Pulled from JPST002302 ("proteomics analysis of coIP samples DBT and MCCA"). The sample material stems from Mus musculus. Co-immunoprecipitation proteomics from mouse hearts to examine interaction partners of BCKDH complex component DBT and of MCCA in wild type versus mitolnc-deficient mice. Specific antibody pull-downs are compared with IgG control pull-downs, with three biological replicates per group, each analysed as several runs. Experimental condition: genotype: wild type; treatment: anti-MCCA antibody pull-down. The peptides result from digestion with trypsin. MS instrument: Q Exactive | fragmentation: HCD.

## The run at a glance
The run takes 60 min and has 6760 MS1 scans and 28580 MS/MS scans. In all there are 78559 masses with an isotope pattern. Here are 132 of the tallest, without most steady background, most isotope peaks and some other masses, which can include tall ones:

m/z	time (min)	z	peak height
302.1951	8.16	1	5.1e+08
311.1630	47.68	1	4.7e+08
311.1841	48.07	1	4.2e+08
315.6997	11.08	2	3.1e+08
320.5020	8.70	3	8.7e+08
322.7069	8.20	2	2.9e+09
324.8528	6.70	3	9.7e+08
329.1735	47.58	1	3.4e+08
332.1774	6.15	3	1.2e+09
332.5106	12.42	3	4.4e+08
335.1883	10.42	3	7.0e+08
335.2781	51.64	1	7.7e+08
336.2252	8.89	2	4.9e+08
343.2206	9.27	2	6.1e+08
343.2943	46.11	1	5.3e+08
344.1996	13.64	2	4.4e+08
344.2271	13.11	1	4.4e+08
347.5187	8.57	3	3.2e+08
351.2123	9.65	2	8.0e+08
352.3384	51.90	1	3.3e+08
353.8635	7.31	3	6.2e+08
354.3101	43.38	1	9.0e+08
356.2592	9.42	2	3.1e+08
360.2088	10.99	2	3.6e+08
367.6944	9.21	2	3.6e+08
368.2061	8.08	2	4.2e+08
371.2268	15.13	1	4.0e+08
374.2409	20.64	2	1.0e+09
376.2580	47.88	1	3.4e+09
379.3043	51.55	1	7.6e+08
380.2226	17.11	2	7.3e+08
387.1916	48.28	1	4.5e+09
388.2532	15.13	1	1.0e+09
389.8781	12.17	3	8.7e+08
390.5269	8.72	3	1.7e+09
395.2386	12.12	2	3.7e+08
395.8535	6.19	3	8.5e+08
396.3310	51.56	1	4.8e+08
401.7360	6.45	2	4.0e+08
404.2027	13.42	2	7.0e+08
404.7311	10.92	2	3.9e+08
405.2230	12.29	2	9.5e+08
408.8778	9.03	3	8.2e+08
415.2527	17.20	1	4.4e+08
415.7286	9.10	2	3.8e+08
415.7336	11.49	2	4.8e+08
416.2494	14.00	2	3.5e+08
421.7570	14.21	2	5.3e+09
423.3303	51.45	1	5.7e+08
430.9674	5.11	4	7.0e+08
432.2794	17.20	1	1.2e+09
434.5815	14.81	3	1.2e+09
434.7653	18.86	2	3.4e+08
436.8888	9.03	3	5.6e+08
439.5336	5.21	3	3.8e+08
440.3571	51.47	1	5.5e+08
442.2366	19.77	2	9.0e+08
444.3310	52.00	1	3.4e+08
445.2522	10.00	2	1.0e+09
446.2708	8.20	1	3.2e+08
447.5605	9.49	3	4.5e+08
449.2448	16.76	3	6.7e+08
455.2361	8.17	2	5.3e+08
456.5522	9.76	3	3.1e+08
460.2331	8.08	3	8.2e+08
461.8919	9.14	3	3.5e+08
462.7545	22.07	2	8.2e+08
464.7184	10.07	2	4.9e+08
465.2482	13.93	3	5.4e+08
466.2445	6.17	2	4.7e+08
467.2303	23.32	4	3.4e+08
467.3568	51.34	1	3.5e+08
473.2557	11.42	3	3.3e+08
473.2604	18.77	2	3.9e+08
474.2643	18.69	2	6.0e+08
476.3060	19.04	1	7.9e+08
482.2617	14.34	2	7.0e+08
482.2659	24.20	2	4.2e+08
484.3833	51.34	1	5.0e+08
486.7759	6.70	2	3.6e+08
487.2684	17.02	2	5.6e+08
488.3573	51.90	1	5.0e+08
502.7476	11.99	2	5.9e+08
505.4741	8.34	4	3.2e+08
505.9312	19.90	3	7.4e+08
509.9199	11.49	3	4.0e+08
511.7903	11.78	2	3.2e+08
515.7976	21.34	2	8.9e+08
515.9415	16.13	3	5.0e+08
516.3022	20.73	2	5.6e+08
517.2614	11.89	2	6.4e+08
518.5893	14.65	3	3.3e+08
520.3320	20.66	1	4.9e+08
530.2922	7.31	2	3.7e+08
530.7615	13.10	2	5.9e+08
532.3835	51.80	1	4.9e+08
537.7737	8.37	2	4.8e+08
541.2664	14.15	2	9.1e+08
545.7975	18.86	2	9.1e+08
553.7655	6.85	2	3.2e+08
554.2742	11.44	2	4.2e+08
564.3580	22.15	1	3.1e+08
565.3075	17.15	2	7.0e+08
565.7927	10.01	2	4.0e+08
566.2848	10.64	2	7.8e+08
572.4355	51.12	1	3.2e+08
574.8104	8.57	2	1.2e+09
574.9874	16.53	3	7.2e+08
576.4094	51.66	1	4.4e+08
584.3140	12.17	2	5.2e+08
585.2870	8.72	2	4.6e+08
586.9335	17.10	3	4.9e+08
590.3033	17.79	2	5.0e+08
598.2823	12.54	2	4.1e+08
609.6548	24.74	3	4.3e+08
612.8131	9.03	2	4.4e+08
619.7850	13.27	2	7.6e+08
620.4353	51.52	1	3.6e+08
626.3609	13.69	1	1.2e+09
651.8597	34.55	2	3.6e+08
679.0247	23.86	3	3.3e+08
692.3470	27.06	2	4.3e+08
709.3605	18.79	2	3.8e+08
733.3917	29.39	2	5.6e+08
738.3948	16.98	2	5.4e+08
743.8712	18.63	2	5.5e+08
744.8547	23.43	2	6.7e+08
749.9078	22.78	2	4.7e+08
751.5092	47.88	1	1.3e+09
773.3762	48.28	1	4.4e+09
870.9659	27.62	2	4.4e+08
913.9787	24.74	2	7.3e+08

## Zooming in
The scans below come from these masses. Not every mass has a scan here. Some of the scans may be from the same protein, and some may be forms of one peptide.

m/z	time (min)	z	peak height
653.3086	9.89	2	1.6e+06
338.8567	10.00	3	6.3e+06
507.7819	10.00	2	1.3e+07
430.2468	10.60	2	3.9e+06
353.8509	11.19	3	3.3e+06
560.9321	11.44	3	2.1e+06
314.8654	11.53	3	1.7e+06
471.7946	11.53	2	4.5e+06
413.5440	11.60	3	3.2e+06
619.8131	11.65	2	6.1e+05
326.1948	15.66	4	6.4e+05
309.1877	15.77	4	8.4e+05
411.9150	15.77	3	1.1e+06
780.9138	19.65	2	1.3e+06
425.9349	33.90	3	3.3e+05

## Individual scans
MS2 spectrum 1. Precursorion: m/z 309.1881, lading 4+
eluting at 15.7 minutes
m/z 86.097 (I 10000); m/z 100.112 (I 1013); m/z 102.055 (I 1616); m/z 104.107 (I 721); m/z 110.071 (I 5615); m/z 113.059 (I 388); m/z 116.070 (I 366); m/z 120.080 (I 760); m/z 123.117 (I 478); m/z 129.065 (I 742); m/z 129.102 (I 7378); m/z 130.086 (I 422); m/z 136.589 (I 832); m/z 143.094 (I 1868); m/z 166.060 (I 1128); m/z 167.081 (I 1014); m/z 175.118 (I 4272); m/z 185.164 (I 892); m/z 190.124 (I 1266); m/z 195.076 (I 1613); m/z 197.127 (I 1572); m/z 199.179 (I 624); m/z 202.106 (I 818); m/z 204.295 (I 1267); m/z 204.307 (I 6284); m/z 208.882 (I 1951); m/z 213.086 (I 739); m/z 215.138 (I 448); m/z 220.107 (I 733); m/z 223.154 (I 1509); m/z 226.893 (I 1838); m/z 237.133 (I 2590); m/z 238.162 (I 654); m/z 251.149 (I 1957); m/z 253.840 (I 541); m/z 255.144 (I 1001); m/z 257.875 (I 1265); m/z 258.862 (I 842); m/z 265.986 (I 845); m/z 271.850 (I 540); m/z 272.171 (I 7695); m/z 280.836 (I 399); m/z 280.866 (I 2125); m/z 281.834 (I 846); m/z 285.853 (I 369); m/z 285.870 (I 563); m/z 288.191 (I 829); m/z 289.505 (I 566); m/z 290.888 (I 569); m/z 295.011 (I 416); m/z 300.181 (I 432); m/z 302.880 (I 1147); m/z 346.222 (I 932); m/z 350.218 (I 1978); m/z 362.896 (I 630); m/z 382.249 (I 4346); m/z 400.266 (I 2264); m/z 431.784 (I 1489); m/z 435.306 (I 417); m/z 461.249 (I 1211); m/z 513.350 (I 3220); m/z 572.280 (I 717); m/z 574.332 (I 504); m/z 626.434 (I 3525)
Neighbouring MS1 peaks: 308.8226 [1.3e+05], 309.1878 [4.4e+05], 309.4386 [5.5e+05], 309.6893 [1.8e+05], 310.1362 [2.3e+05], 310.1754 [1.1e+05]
Putative peptide: EELVHLIKPR
Conf.: near certain
Peak identities:
86.097 → imm L/I
272.171 → y(2)
110.071 → imm H
382.249 → y(6)++
175.118 → y(1)
626.434 → y(5)
513.350 → y(4)
237.133 → int VH
400.266 → y(3)
350.218 → int LVH
251.149 → int HL
102.055 → a(1)
223.154 → int HL-CO
431.784 → y(7)++
255.144 → y(2)-NH3
136.589 → y(2)++
288.191 → y(7)+++

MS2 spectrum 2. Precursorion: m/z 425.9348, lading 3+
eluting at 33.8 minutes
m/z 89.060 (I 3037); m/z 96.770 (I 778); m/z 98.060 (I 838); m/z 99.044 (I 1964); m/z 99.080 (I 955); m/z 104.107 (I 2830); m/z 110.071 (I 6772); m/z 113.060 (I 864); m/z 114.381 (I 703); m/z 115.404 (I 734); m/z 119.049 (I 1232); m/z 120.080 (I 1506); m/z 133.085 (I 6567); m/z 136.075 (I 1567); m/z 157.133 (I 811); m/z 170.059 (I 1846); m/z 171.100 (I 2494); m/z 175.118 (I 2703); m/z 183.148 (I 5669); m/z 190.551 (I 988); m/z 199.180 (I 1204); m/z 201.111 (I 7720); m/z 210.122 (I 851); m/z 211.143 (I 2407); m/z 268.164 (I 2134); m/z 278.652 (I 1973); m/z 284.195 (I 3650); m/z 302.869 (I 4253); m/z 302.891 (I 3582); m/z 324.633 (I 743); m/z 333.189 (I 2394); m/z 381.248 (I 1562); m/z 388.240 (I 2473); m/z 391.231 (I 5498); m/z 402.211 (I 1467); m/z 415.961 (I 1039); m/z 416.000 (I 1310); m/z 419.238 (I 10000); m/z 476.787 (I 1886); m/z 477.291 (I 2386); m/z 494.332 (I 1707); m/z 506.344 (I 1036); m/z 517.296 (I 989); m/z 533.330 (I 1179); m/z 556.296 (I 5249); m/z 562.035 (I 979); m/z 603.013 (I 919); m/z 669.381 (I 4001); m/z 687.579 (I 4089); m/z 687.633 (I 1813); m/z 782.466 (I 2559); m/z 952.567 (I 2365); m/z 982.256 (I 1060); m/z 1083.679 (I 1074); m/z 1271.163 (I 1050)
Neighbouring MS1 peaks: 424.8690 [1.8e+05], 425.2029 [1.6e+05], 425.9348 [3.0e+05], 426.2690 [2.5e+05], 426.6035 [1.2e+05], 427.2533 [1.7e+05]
Putative peptide: LPLGLLLHPFR
Conf.: near certain
Peak identities:
419.238 → y(3)
110.071 → imm H
183.148 → a(2)
556.296 → y(4)
669.381 → y(5)
284.195 → int LGL
175.118 → y(1)
782.466 → y(6)
388.240 → y(10)+++
211.143 → b(2)
952.567 → y(8)
268.164 → int PLG
278.652 → y(4)++
476.787 → y(8)++
494.332 → b(5)
381.248 → b(4)
120.080 → imm F
402.211 → y(3)-NH3
533.330 → y(9)++
210.122 → y(3)++

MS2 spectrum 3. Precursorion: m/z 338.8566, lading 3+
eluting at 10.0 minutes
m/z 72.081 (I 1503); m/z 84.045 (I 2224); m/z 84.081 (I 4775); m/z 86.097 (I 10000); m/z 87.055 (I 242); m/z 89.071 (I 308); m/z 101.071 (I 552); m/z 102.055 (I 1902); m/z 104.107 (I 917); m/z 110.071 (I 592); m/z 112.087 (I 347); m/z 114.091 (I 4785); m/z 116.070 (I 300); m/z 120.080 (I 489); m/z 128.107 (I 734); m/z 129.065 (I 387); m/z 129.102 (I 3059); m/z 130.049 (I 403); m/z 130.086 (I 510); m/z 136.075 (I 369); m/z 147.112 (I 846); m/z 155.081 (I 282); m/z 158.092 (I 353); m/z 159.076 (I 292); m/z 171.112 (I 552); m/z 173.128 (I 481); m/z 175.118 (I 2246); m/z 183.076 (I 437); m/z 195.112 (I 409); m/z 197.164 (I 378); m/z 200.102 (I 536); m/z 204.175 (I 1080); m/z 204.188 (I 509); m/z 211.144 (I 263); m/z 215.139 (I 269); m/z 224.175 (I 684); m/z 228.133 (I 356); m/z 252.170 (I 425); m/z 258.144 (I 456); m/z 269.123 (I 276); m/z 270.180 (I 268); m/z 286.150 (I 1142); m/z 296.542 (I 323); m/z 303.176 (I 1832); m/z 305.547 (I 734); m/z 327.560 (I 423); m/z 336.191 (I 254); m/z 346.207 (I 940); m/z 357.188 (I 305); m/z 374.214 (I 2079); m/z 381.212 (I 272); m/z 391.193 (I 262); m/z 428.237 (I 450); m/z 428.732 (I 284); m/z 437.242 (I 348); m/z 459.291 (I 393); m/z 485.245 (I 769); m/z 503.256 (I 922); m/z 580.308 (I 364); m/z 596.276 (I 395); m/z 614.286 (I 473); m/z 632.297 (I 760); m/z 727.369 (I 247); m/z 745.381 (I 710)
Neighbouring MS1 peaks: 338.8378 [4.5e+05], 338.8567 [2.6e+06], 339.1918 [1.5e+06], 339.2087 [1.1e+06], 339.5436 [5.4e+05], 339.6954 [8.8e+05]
Putative peptide: VAVLENQNK
Conf.: near certain
Peak identities:
86.097 → imm L/I
84.081 → imm K-NH3
129.102 → y(1)-H2O
84.045 → imm E-H2O
102.055 → imm E
72.081 → imm V
503.256 → y(4)
147.112 → y(1)
485.245 → y(4)-H2O
632.297 → y(5)
745.381 → y(6)
101.071 → imm Q
171.112 → b(2)
130.086 → y(1)-NH3
614.286 → y(5)-H2O
252.170 → b(3)-H2O
195.112 → y(3)++
270.180 → b(3)
727.369 → y(6)-H2O
87.055 → imm N

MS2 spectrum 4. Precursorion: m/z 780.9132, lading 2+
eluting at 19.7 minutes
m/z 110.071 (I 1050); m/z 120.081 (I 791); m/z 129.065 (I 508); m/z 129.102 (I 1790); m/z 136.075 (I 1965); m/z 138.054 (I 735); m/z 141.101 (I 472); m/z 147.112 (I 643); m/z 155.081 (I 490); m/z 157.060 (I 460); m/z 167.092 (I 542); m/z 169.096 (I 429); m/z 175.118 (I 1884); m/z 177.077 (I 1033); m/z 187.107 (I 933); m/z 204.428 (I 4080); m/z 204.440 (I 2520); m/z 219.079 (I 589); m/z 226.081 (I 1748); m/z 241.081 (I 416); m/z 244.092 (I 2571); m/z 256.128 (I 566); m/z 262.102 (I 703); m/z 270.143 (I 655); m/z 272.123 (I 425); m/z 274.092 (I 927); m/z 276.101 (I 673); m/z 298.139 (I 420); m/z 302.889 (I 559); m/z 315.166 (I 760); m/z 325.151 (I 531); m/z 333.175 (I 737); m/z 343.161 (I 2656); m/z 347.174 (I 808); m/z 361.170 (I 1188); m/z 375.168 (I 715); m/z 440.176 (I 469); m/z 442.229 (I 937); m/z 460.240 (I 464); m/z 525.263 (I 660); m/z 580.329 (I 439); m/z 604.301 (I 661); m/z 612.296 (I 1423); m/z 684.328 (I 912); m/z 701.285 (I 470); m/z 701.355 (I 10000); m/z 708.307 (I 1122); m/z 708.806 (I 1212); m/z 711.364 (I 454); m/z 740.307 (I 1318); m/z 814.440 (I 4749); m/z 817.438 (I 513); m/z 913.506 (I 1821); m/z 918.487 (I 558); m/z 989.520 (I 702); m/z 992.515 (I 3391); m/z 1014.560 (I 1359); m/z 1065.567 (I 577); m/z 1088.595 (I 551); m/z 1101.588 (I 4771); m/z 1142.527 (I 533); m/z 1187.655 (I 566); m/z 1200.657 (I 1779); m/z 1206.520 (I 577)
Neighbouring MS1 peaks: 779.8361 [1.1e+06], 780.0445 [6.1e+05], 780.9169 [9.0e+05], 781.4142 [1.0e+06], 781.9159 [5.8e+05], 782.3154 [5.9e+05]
Putative peptide: SSSVVSTVLPGPSSTR
Conf.: near certain
Peak identities:
701.355 → y(7)
1101.588 → y(11)
814.440 → y(8)
343.161 → b(4)-H2O
244.092 → b(3)-H2O
175.118 → y(1)
913.506 → y(9)
1200.657 → y(12)
361.170 → b(4)
442.229 → b(5)-H2O
187.107 → int SV
684.328 → y(7)-NH3
333.175 → a(4)
262.102 → b(3)
604.301 → y(6)
155.081 → int PG
460.240 → b(5)
157.060 → b(2)-H2O
169.096 → int SV-H2O
272.123 → int PSS

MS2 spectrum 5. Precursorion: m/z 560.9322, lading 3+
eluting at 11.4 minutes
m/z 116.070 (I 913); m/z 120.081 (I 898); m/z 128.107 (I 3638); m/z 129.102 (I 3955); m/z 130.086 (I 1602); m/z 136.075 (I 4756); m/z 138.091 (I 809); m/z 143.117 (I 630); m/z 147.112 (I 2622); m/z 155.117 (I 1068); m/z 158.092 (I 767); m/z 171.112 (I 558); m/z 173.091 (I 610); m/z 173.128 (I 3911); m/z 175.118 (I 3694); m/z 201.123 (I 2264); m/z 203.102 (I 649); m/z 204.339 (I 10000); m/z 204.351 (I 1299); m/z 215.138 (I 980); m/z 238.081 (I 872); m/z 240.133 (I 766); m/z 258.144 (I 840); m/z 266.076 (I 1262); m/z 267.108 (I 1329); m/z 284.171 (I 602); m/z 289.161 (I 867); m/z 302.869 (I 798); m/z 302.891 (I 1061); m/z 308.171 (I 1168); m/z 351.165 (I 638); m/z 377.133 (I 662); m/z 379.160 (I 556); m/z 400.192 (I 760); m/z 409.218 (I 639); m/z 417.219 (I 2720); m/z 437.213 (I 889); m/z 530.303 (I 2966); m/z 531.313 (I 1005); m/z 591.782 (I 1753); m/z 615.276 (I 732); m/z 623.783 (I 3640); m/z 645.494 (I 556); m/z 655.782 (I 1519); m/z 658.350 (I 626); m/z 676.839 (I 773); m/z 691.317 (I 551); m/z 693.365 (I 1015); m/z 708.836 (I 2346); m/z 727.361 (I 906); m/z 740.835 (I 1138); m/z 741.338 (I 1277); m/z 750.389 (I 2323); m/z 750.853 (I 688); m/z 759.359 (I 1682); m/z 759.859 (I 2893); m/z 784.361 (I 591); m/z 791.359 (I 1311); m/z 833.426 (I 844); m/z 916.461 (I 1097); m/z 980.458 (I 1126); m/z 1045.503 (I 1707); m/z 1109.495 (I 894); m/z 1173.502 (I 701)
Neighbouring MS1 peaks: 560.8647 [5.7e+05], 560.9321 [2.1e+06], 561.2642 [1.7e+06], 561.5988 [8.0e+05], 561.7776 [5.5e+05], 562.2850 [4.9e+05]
Putative peptide: VTGIHEM(ox)M(ox)GYIQNR
Conf.: near certain
Peak identities:
136.075 → imm Y
173.128 → a(2)
175.118 → y(1)
623.783 → b(11)-H2O++
530.303 → y(4)
759.859 → y(13)-CH4SO++ iso1
417.219 → y(3)
708.836 → y(12)-CH4SO++
750.389 → y(6)
201.123 → b(2)
759.359 → y(13)-CH4SO++
655.782 → y(10)++
791.359 → y(13)++
741.338 → y(12)++ iso1
308.171 → int GIH
740.835 → y(12)++
980.458 → y(8)-CH4SO
693.365 → y(5)
1109.495 → y(9)-CH4SO
437.213 → int GIHE
289.161 → y(2)
833.426 → y(7)-CH4SO
258.144 → b(3)
158.092 → y(1)-NH3
240.133 → b(3)-H2O
400.192 → y(3)-NH3
1173.502 → y(9)
409.218 → int TGIH
784.361 → b(7)

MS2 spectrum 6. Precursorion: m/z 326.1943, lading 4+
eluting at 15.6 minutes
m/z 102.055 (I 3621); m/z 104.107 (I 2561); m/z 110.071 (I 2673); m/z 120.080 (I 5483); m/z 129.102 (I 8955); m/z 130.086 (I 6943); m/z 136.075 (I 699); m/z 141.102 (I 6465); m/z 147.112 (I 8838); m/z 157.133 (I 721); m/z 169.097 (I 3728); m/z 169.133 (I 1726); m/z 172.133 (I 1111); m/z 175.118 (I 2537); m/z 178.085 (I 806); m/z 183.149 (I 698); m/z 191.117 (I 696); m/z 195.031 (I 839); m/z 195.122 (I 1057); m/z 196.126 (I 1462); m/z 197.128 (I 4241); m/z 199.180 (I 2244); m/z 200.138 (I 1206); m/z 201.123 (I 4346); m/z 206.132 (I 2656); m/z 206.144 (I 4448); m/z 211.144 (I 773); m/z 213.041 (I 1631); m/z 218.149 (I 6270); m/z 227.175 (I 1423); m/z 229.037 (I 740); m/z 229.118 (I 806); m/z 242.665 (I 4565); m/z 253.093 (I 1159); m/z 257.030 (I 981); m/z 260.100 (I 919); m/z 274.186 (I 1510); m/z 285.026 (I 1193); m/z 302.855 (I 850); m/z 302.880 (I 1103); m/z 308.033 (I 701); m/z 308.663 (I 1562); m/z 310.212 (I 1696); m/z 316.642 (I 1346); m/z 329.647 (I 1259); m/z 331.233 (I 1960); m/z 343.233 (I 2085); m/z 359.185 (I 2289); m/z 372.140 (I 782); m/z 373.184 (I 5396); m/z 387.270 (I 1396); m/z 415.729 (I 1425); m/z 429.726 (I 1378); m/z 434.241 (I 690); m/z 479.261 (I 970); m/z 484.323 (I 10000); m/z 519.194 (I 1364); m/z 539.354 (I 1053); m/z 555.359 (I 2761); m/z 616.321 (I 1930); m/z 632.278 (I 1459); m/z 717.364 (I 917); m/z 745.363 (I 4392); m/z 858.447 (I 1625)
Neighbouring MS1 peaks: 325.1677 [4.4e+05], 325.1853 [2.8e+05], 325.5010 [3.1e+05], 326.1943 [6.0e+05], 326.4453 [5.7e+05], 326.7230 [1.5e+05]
Putative peptide: LLHDHELLLAK
Conf.: near certain
Peak identities:
129.102 → y(1)-H2O
147.112 → y(1)
130.086 → y(1)-NH3
218.149 → y(2)
373.184 → b(6)++
745.363 → b(6)
201.123 → y(2)-NH3
102.055 → imm E
110.071 → imm H
199.180 → a(2)
331.233 → y(3)
616.321 → b(5)
858.447 → b(7)
308.663 → b(5)++
227.175 → b(2)
429.726 → b(7)++
519.194 → int HDHE
200.138 → y(2)-H2O
479.261 → b(4)
717.364 → a(6)

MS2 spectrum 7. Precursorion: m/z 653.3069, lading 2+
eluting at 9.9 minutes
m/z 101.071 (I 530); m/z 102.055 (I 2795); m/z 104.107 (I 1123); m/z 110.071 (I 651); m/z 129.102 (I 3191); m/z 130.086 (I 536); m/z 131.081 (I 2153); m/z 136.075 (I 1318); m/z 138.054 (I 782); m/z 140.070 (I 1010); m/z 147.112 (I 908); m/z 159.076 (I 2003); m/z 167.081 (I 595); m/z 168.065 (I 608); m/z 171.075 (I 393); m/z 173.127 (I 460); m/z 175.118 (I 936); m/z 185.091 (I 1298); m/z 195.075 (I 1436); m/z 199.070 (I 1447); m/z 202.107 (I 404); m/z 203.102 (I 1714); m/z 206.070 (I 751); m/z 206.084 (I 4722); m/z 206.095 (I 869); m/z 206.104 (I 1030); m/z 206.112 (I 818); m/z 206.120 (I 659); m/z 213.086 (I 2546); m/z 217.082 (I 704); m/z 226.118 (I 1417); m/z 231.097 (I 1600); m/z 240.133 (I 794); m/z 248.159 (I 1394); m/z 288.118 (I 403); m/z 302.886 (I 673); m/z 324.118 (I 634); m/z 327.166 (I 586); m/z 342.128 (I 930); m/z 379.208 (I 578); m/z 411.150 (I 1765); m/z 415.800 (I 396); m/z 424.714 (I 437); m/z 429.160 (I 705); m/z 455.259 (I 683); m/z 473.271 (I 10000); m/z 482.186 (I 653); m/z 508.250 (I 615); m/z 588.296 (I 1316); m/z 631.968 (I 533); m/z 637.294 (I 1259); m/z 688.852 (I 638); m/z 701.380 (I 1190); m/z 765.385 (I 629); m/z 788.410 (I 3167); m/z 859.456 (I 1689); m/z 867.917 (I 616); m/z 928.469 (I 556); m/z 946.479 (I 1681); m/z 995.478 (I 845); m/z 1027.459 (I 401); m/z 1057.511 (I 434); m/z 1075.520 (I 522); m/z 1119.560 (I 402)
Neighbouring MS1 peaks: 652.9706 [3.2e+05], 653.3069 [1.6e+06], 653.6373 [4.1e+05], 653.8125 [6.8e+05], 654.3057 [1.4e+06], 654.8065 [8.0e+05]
Putative peptide: ETESASLDPQTK
Conf.: very likely
Peak identities:
473.271 → y(4)
129.102 → y(1)-H2O
788.410 → y(7)
102.055 → a(1)
213.086 → b(2)-H2O
131.081 → int SA-CO
159.076 → int SA
203.102 → a(2)
859.456 → y(8)
946.479 → y(9)
231.097 → b(2)
199.070 → int ES-H2O
226.118 → int PQ
248.159 → y(2)
588.296 → y(5)
701.380 → y(6)
342.128 → b(3)-H2O
147.112 → y(1)
429.160 → b(4)-H2O
217.082 → int ES
455.259 → y(4)-H2O
327.166 → int PQT
928.469 → y(9)-H2O
130.086 → y(1)-NH3
101.071 → imm Q
1075.520 → y(10)
1057.511 → y(10)-H2O
288.118 → int ESA

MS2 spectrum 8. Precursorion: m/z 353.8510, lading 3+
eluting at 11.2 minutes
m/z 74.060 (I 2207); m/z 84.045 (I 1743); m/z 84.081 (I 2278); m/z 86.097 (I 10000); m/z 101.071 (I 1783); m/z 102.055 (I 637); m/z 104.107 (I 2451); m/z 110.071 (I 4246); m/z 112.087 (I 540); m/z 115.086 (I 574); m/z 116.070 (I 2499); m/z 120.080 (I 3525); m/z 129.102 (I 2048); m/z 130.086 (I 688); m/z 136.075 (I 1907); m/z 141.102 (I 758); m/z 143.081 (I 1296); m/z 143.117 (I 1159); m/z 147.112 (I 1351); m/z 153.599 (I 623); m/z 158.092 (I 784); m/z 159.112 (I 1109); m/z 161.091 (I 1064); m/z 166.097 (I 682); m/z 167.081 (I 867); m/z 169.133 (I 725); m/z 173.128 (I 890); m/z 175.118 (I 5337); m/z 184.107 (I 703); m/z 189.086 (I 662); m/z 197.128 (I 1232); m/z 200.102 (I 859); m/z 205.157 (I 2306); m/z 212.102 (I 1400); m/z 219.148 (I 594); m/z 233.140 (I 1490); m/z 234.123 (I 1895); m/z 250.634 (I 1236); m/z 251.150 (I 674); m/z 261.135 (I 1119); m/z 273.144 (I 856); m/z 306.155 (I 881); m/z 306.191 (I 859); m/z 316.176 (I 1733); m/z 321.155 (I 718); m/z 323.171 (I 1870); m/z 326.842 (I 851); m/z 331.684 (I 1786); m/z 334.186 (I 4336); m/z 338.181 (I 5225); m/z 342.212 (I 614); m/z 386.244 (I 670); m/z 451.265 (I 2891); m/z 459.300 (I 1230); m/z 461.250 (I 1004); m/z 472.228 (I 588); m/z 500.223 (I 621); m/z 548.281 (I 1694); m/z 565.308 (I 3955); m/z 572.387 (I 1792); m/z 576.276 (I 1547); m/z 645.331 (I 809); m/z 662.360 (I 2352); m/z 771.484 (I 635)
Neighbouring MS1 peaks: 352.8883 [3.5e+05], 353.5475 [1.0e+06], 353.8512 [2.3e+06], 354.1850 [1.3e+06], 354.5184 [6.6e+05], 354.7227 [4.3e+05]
Putative peptide: M(ox)IHPNLYR
Conf.: near certain
Peak identities:
86.097 → imm L/I
175.118 → y(1)
338.181 → y(2)
334.186 → b(3)-CH4SO
110.071 → imm H
565.308 → y(4)
451.265 → y(3)
662.360 → y(5)
136.075 → imm Y
323.171 → y(5)-NH3++
331.684 → y(5)++
548.281 → y(4)-NH3
212.102 → int PN
197.128 → b(2)-CH4SO
645.331 → y(5)-NH3
158.092 → y(1)-NH3
321.155 → y(2)-NH3
184.107 → int PN-CO
251.150 → int IH
112.087 → imm R-NH3

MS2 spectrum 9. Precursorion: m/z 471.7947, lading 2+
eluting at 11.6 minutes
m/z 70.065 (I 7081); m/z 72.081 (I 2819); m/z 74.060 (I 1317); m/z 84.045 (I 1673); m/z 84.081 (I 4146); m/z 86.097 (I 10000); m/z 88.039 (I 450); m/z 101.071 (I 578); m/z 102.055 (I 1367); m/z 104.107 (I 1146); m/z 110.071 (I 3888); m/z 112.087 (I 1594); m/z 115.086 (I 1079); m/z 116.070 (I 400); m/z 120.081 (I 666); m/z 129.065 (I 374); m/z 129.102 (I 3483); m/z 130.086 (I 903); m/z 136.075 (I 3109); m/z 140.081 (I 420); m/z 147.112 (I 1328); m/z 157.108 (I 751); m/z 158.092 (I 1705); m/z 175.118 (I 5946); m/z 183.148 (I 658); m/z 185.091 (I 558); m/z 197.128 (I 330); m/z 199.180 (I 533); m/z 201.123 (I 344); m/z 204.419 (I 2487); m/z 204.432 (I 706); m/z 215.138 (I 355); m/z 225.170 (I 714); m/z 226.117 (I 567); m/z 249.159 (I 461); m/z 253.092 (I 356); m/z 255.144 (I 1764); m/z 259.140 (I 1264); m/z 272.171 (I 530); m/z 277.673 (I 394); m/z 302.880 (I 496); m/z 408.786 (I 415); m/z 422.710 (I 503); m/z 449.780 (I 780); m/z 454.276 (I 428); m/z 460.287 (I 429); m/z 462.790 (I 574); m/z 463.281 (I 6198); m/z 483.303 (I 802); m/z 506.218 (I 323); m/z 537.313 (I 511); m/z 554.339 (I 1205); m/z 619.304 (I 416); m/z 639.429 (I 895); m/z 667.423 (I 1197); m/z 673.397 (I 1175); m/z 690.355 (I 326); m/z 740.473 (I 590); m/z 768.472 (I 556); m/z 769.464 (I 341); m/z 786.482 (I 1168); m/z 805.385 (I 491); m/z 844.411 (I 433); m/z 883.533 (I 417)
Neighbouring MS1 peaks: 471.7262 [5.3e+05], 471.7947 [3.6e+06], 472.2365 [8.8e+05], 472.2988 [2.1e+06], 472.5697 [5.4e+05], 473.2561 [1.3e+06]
Putative peptide: RLNVALTR
Conf.: near certain
Peak identities:
86.097 → imm L/I
463.281 → prec-NH3++
175.118 → y(1)
72.081 → imm V
158.092 → y(1)-NH3
112.087 → imm R-NH3
74.060 → imm T
259.140 → y(2)-NH3
554.339 → b(5)
667.423 → b(6)
673.397 → y(6)
786.482 → y(7)
639.429 → a(6)
483.303 → b(4)
157.108 → y(1)-H2O
740.473 → a(7)
462.790 → prec-H2O++
768.472 → b(7)
537.313 → b(5)-NH3
460.287 → y(4)
277.673 → b(5)++
215.138 → int LT
197.128 → int LT-H2O

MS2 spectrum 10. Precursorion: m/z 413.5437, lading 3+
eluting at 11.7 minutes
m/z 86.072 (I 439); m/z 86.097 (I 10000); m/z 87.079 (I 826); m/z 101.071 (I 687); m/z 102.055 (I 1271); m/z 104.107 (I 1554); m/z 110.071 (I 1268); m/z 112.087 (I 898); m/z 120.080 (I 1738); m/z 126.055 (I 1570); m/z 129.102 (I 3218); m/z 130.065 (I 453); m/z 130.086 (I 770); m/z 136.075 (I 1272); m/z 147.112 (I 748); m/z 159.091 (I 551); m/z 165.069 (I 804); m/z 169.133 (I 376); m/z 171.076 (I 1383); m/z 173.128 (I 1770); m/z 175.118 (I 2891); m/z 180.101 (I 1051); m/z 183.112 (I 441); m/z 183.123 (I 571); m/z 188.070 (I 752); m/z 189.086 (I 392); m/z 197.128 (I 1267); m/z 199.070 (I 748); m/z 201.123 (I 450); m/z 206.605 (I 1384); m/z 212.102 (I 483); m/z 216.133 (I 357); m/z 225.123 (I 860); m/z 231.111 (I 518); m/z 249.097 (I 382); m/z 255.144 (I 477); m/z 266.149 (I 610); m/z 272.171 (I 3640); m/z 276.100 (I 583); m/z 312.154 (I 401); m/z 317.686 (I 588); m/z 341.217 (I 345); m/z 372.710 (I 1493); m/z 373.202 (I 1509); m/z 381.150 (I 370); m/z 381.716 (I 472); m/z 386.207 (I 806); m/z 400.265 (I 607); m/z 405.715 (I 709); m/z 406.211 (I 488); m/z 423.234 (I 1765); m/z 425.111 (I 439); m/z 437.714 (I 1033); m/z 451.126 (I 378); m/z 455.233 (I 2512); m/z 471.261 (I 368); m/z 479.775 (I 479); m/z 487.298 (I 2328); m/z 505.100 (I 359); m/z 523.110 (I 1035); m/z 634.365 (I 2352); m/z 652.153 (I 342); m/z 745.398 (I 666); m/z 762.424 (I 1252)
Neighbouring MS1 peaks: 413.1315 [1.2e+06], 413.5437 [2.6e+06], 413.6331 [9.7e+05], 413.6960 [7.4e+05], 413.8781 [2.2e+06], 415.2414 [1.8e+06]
Putative peptide: ESLM(ox)QFSKPR
Conf.: near certain
Peak identities:
86.097 → imm L/I
272.171 → y(2)
175.118 → y(1)
455.233 → y(7)++
634.365 → y(5)
487.298 → y(4)
173.128 → int SL-CO
423.234 → y(7)-CH4SO++
120.080 → imm F
373.202 → y(6)-NH3++
372.710 → y(6)-H2O++
102.055 → a(1)
762.424 → y(6)
112.087 → imm R-NH3
199.070 → b(2)-H2O
101.071 → imm Q
745.398 → y(6)-NH3
400.265 → y(3)
317.686 → y(5)++
276.100 → int M(ox)Q
255.144 → y(2)-NH3
381.716 → y(6)++
201.123 → int SL
183.112 → int SL-H2O
312.154 → b(3)-H2O
189.086 → a(2)
216.133 → int SK

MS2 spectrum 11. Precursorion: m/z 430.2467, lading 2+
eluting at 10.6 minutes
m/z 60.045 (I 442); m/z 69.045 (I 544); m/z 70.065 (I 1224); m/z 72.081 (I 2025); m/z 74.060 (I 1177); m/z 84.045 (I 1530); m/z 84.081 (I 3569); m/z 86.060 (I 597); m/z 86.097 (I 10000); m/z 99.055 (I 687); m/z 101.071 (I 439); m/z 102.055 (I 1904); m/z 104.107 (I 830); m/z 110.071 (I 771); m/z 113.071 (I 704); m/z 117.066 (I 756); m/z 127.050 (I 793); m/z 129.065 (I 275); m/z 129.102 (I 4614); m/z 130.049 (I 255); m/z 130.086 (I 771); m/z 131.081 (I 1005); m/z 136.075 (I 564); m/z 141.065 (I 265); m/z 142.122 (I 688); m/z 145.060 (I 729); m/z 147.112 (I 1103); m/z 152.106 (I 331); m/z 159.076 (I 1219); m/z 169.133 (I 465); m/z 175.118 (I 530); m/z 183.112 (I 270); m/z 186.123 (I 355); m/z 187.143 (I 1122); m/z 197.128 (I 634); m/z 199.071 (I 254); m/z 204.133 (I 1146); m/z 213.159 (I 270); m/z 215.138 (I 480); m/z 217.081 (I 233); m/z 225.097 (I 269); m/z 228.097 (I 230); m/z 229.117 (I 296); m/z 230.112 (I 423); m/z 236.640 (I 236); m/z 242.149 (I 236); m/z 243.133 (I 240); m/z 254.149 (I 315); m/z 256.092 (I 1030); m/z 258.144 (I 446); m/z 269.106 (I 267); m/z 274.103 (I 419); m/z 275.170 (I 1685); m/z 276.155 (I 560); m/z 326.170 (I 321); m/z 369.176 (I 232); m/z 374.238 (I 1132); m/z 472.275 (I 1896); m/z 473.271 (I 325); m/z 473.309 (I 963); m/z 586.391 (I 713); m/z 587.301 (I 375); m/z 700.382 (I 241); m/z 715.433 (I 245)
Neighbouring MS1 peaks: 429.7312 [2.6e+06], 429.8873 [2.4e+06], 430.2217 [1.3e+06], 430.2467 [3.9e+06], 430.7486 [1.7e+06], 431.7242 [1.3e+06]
Putative peptide: GSELVVAGK
Conf.: toss-up
Other candidates: GSEIVVAGK - long shot
Peak identities, taking the likeliest candidate:
86.097 → imm L/I
129.102 → y(1)-H2O
84.081 → imm K-NH3
72.081 → imm V
102.055 → imm E
275.170 → y(3)
84.045 → imm E-H2O
204.133 → y(2)
374.238 → y(4)
147.112 → y(1)
256.092 → b(3)-H2O
473.309 → y(5)
127.050 → b(2)-H2O
130.086 → y(1)-NH3
117.066 → a(2)
145.060 → b(2)
586.391 → y(6)
215.138 → int EL-CO
258.144 → y(3)-NH3
60.045 → imm S
101.071 → int AG-CO
274.103 → b(3)
186.123 → y(2)-H2O
129.065 → int AG
213.159 → int LV
199.071 → int SE-H2O
715.433 → y(7)
243.133 → int EL
217.081 → int SE
369.176 → b(4)-H2O

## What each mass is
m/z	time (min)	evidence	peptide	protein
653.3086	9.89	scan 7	ETESASLDPQTK	Nid2
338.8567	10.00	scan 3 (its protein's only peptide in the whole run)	VAVLENQNK	Creb1 (or a close relative) (rests on one peptide)
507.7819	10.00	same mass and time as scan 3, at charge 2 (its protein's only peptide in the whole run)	VAVLENQNK	Creb1 (or a close relative) (rests on one peptide)
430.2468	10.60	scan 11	GSELVVAGK (I or L uncertain)	Itih2
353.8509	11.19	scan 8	M(ox)IHPNLYR	Sec24b
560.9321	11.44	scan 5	VTGIHEM(ox)M(ox)GYIQNR	Ccdc141
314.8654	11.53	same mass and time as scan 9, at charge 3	RLNVALTR	Upf1 (or a close relative)
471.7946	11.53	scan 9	RLNVALTR	Upf1 (or a close relative)
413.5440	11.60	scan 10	ESLM(ox)QFSKPR	Upf1
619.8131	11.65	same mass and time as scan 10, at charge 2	ESLM(ox)QFSKPR	Upf1
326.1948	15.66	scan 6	LLHDHELLLAK	Ccdc141
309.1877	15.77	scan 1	EELVHLIKPR	Ccdc141
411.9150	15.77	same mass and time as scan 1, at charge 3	EELVHLIKPR	Ccdc141
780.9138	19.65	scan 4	SSSVVSTVLPGPSSTR	Sec24b
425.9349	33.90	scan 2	LPLGLLLHPFR	Sec24b

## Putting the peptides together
- Scans 1, 5 and 6: 3 peptides of Coiled-coil domain-containing protein 141 (Ccdc141, E9Q8Q6). These scans cover residues 63-73, 425-438 and 797-806 of its 1531 residues.
- Scans 2, 4 and 8: 3 peptides of SEC24 homolog B, COPII coat complex component (Sec24b, Q80ZX0). These scans cover residues 299-314, 562-572 and 1099-1106 of its 1251 residues.
- Scans 9 and 10: 2 peptides of Regulator of nonsense transcripts 1 (Upf1, Q9EPU0). These scans cover residues 864-871 and 914-923 of its 1124 residues. 1 of the peptides could also come from a close relative.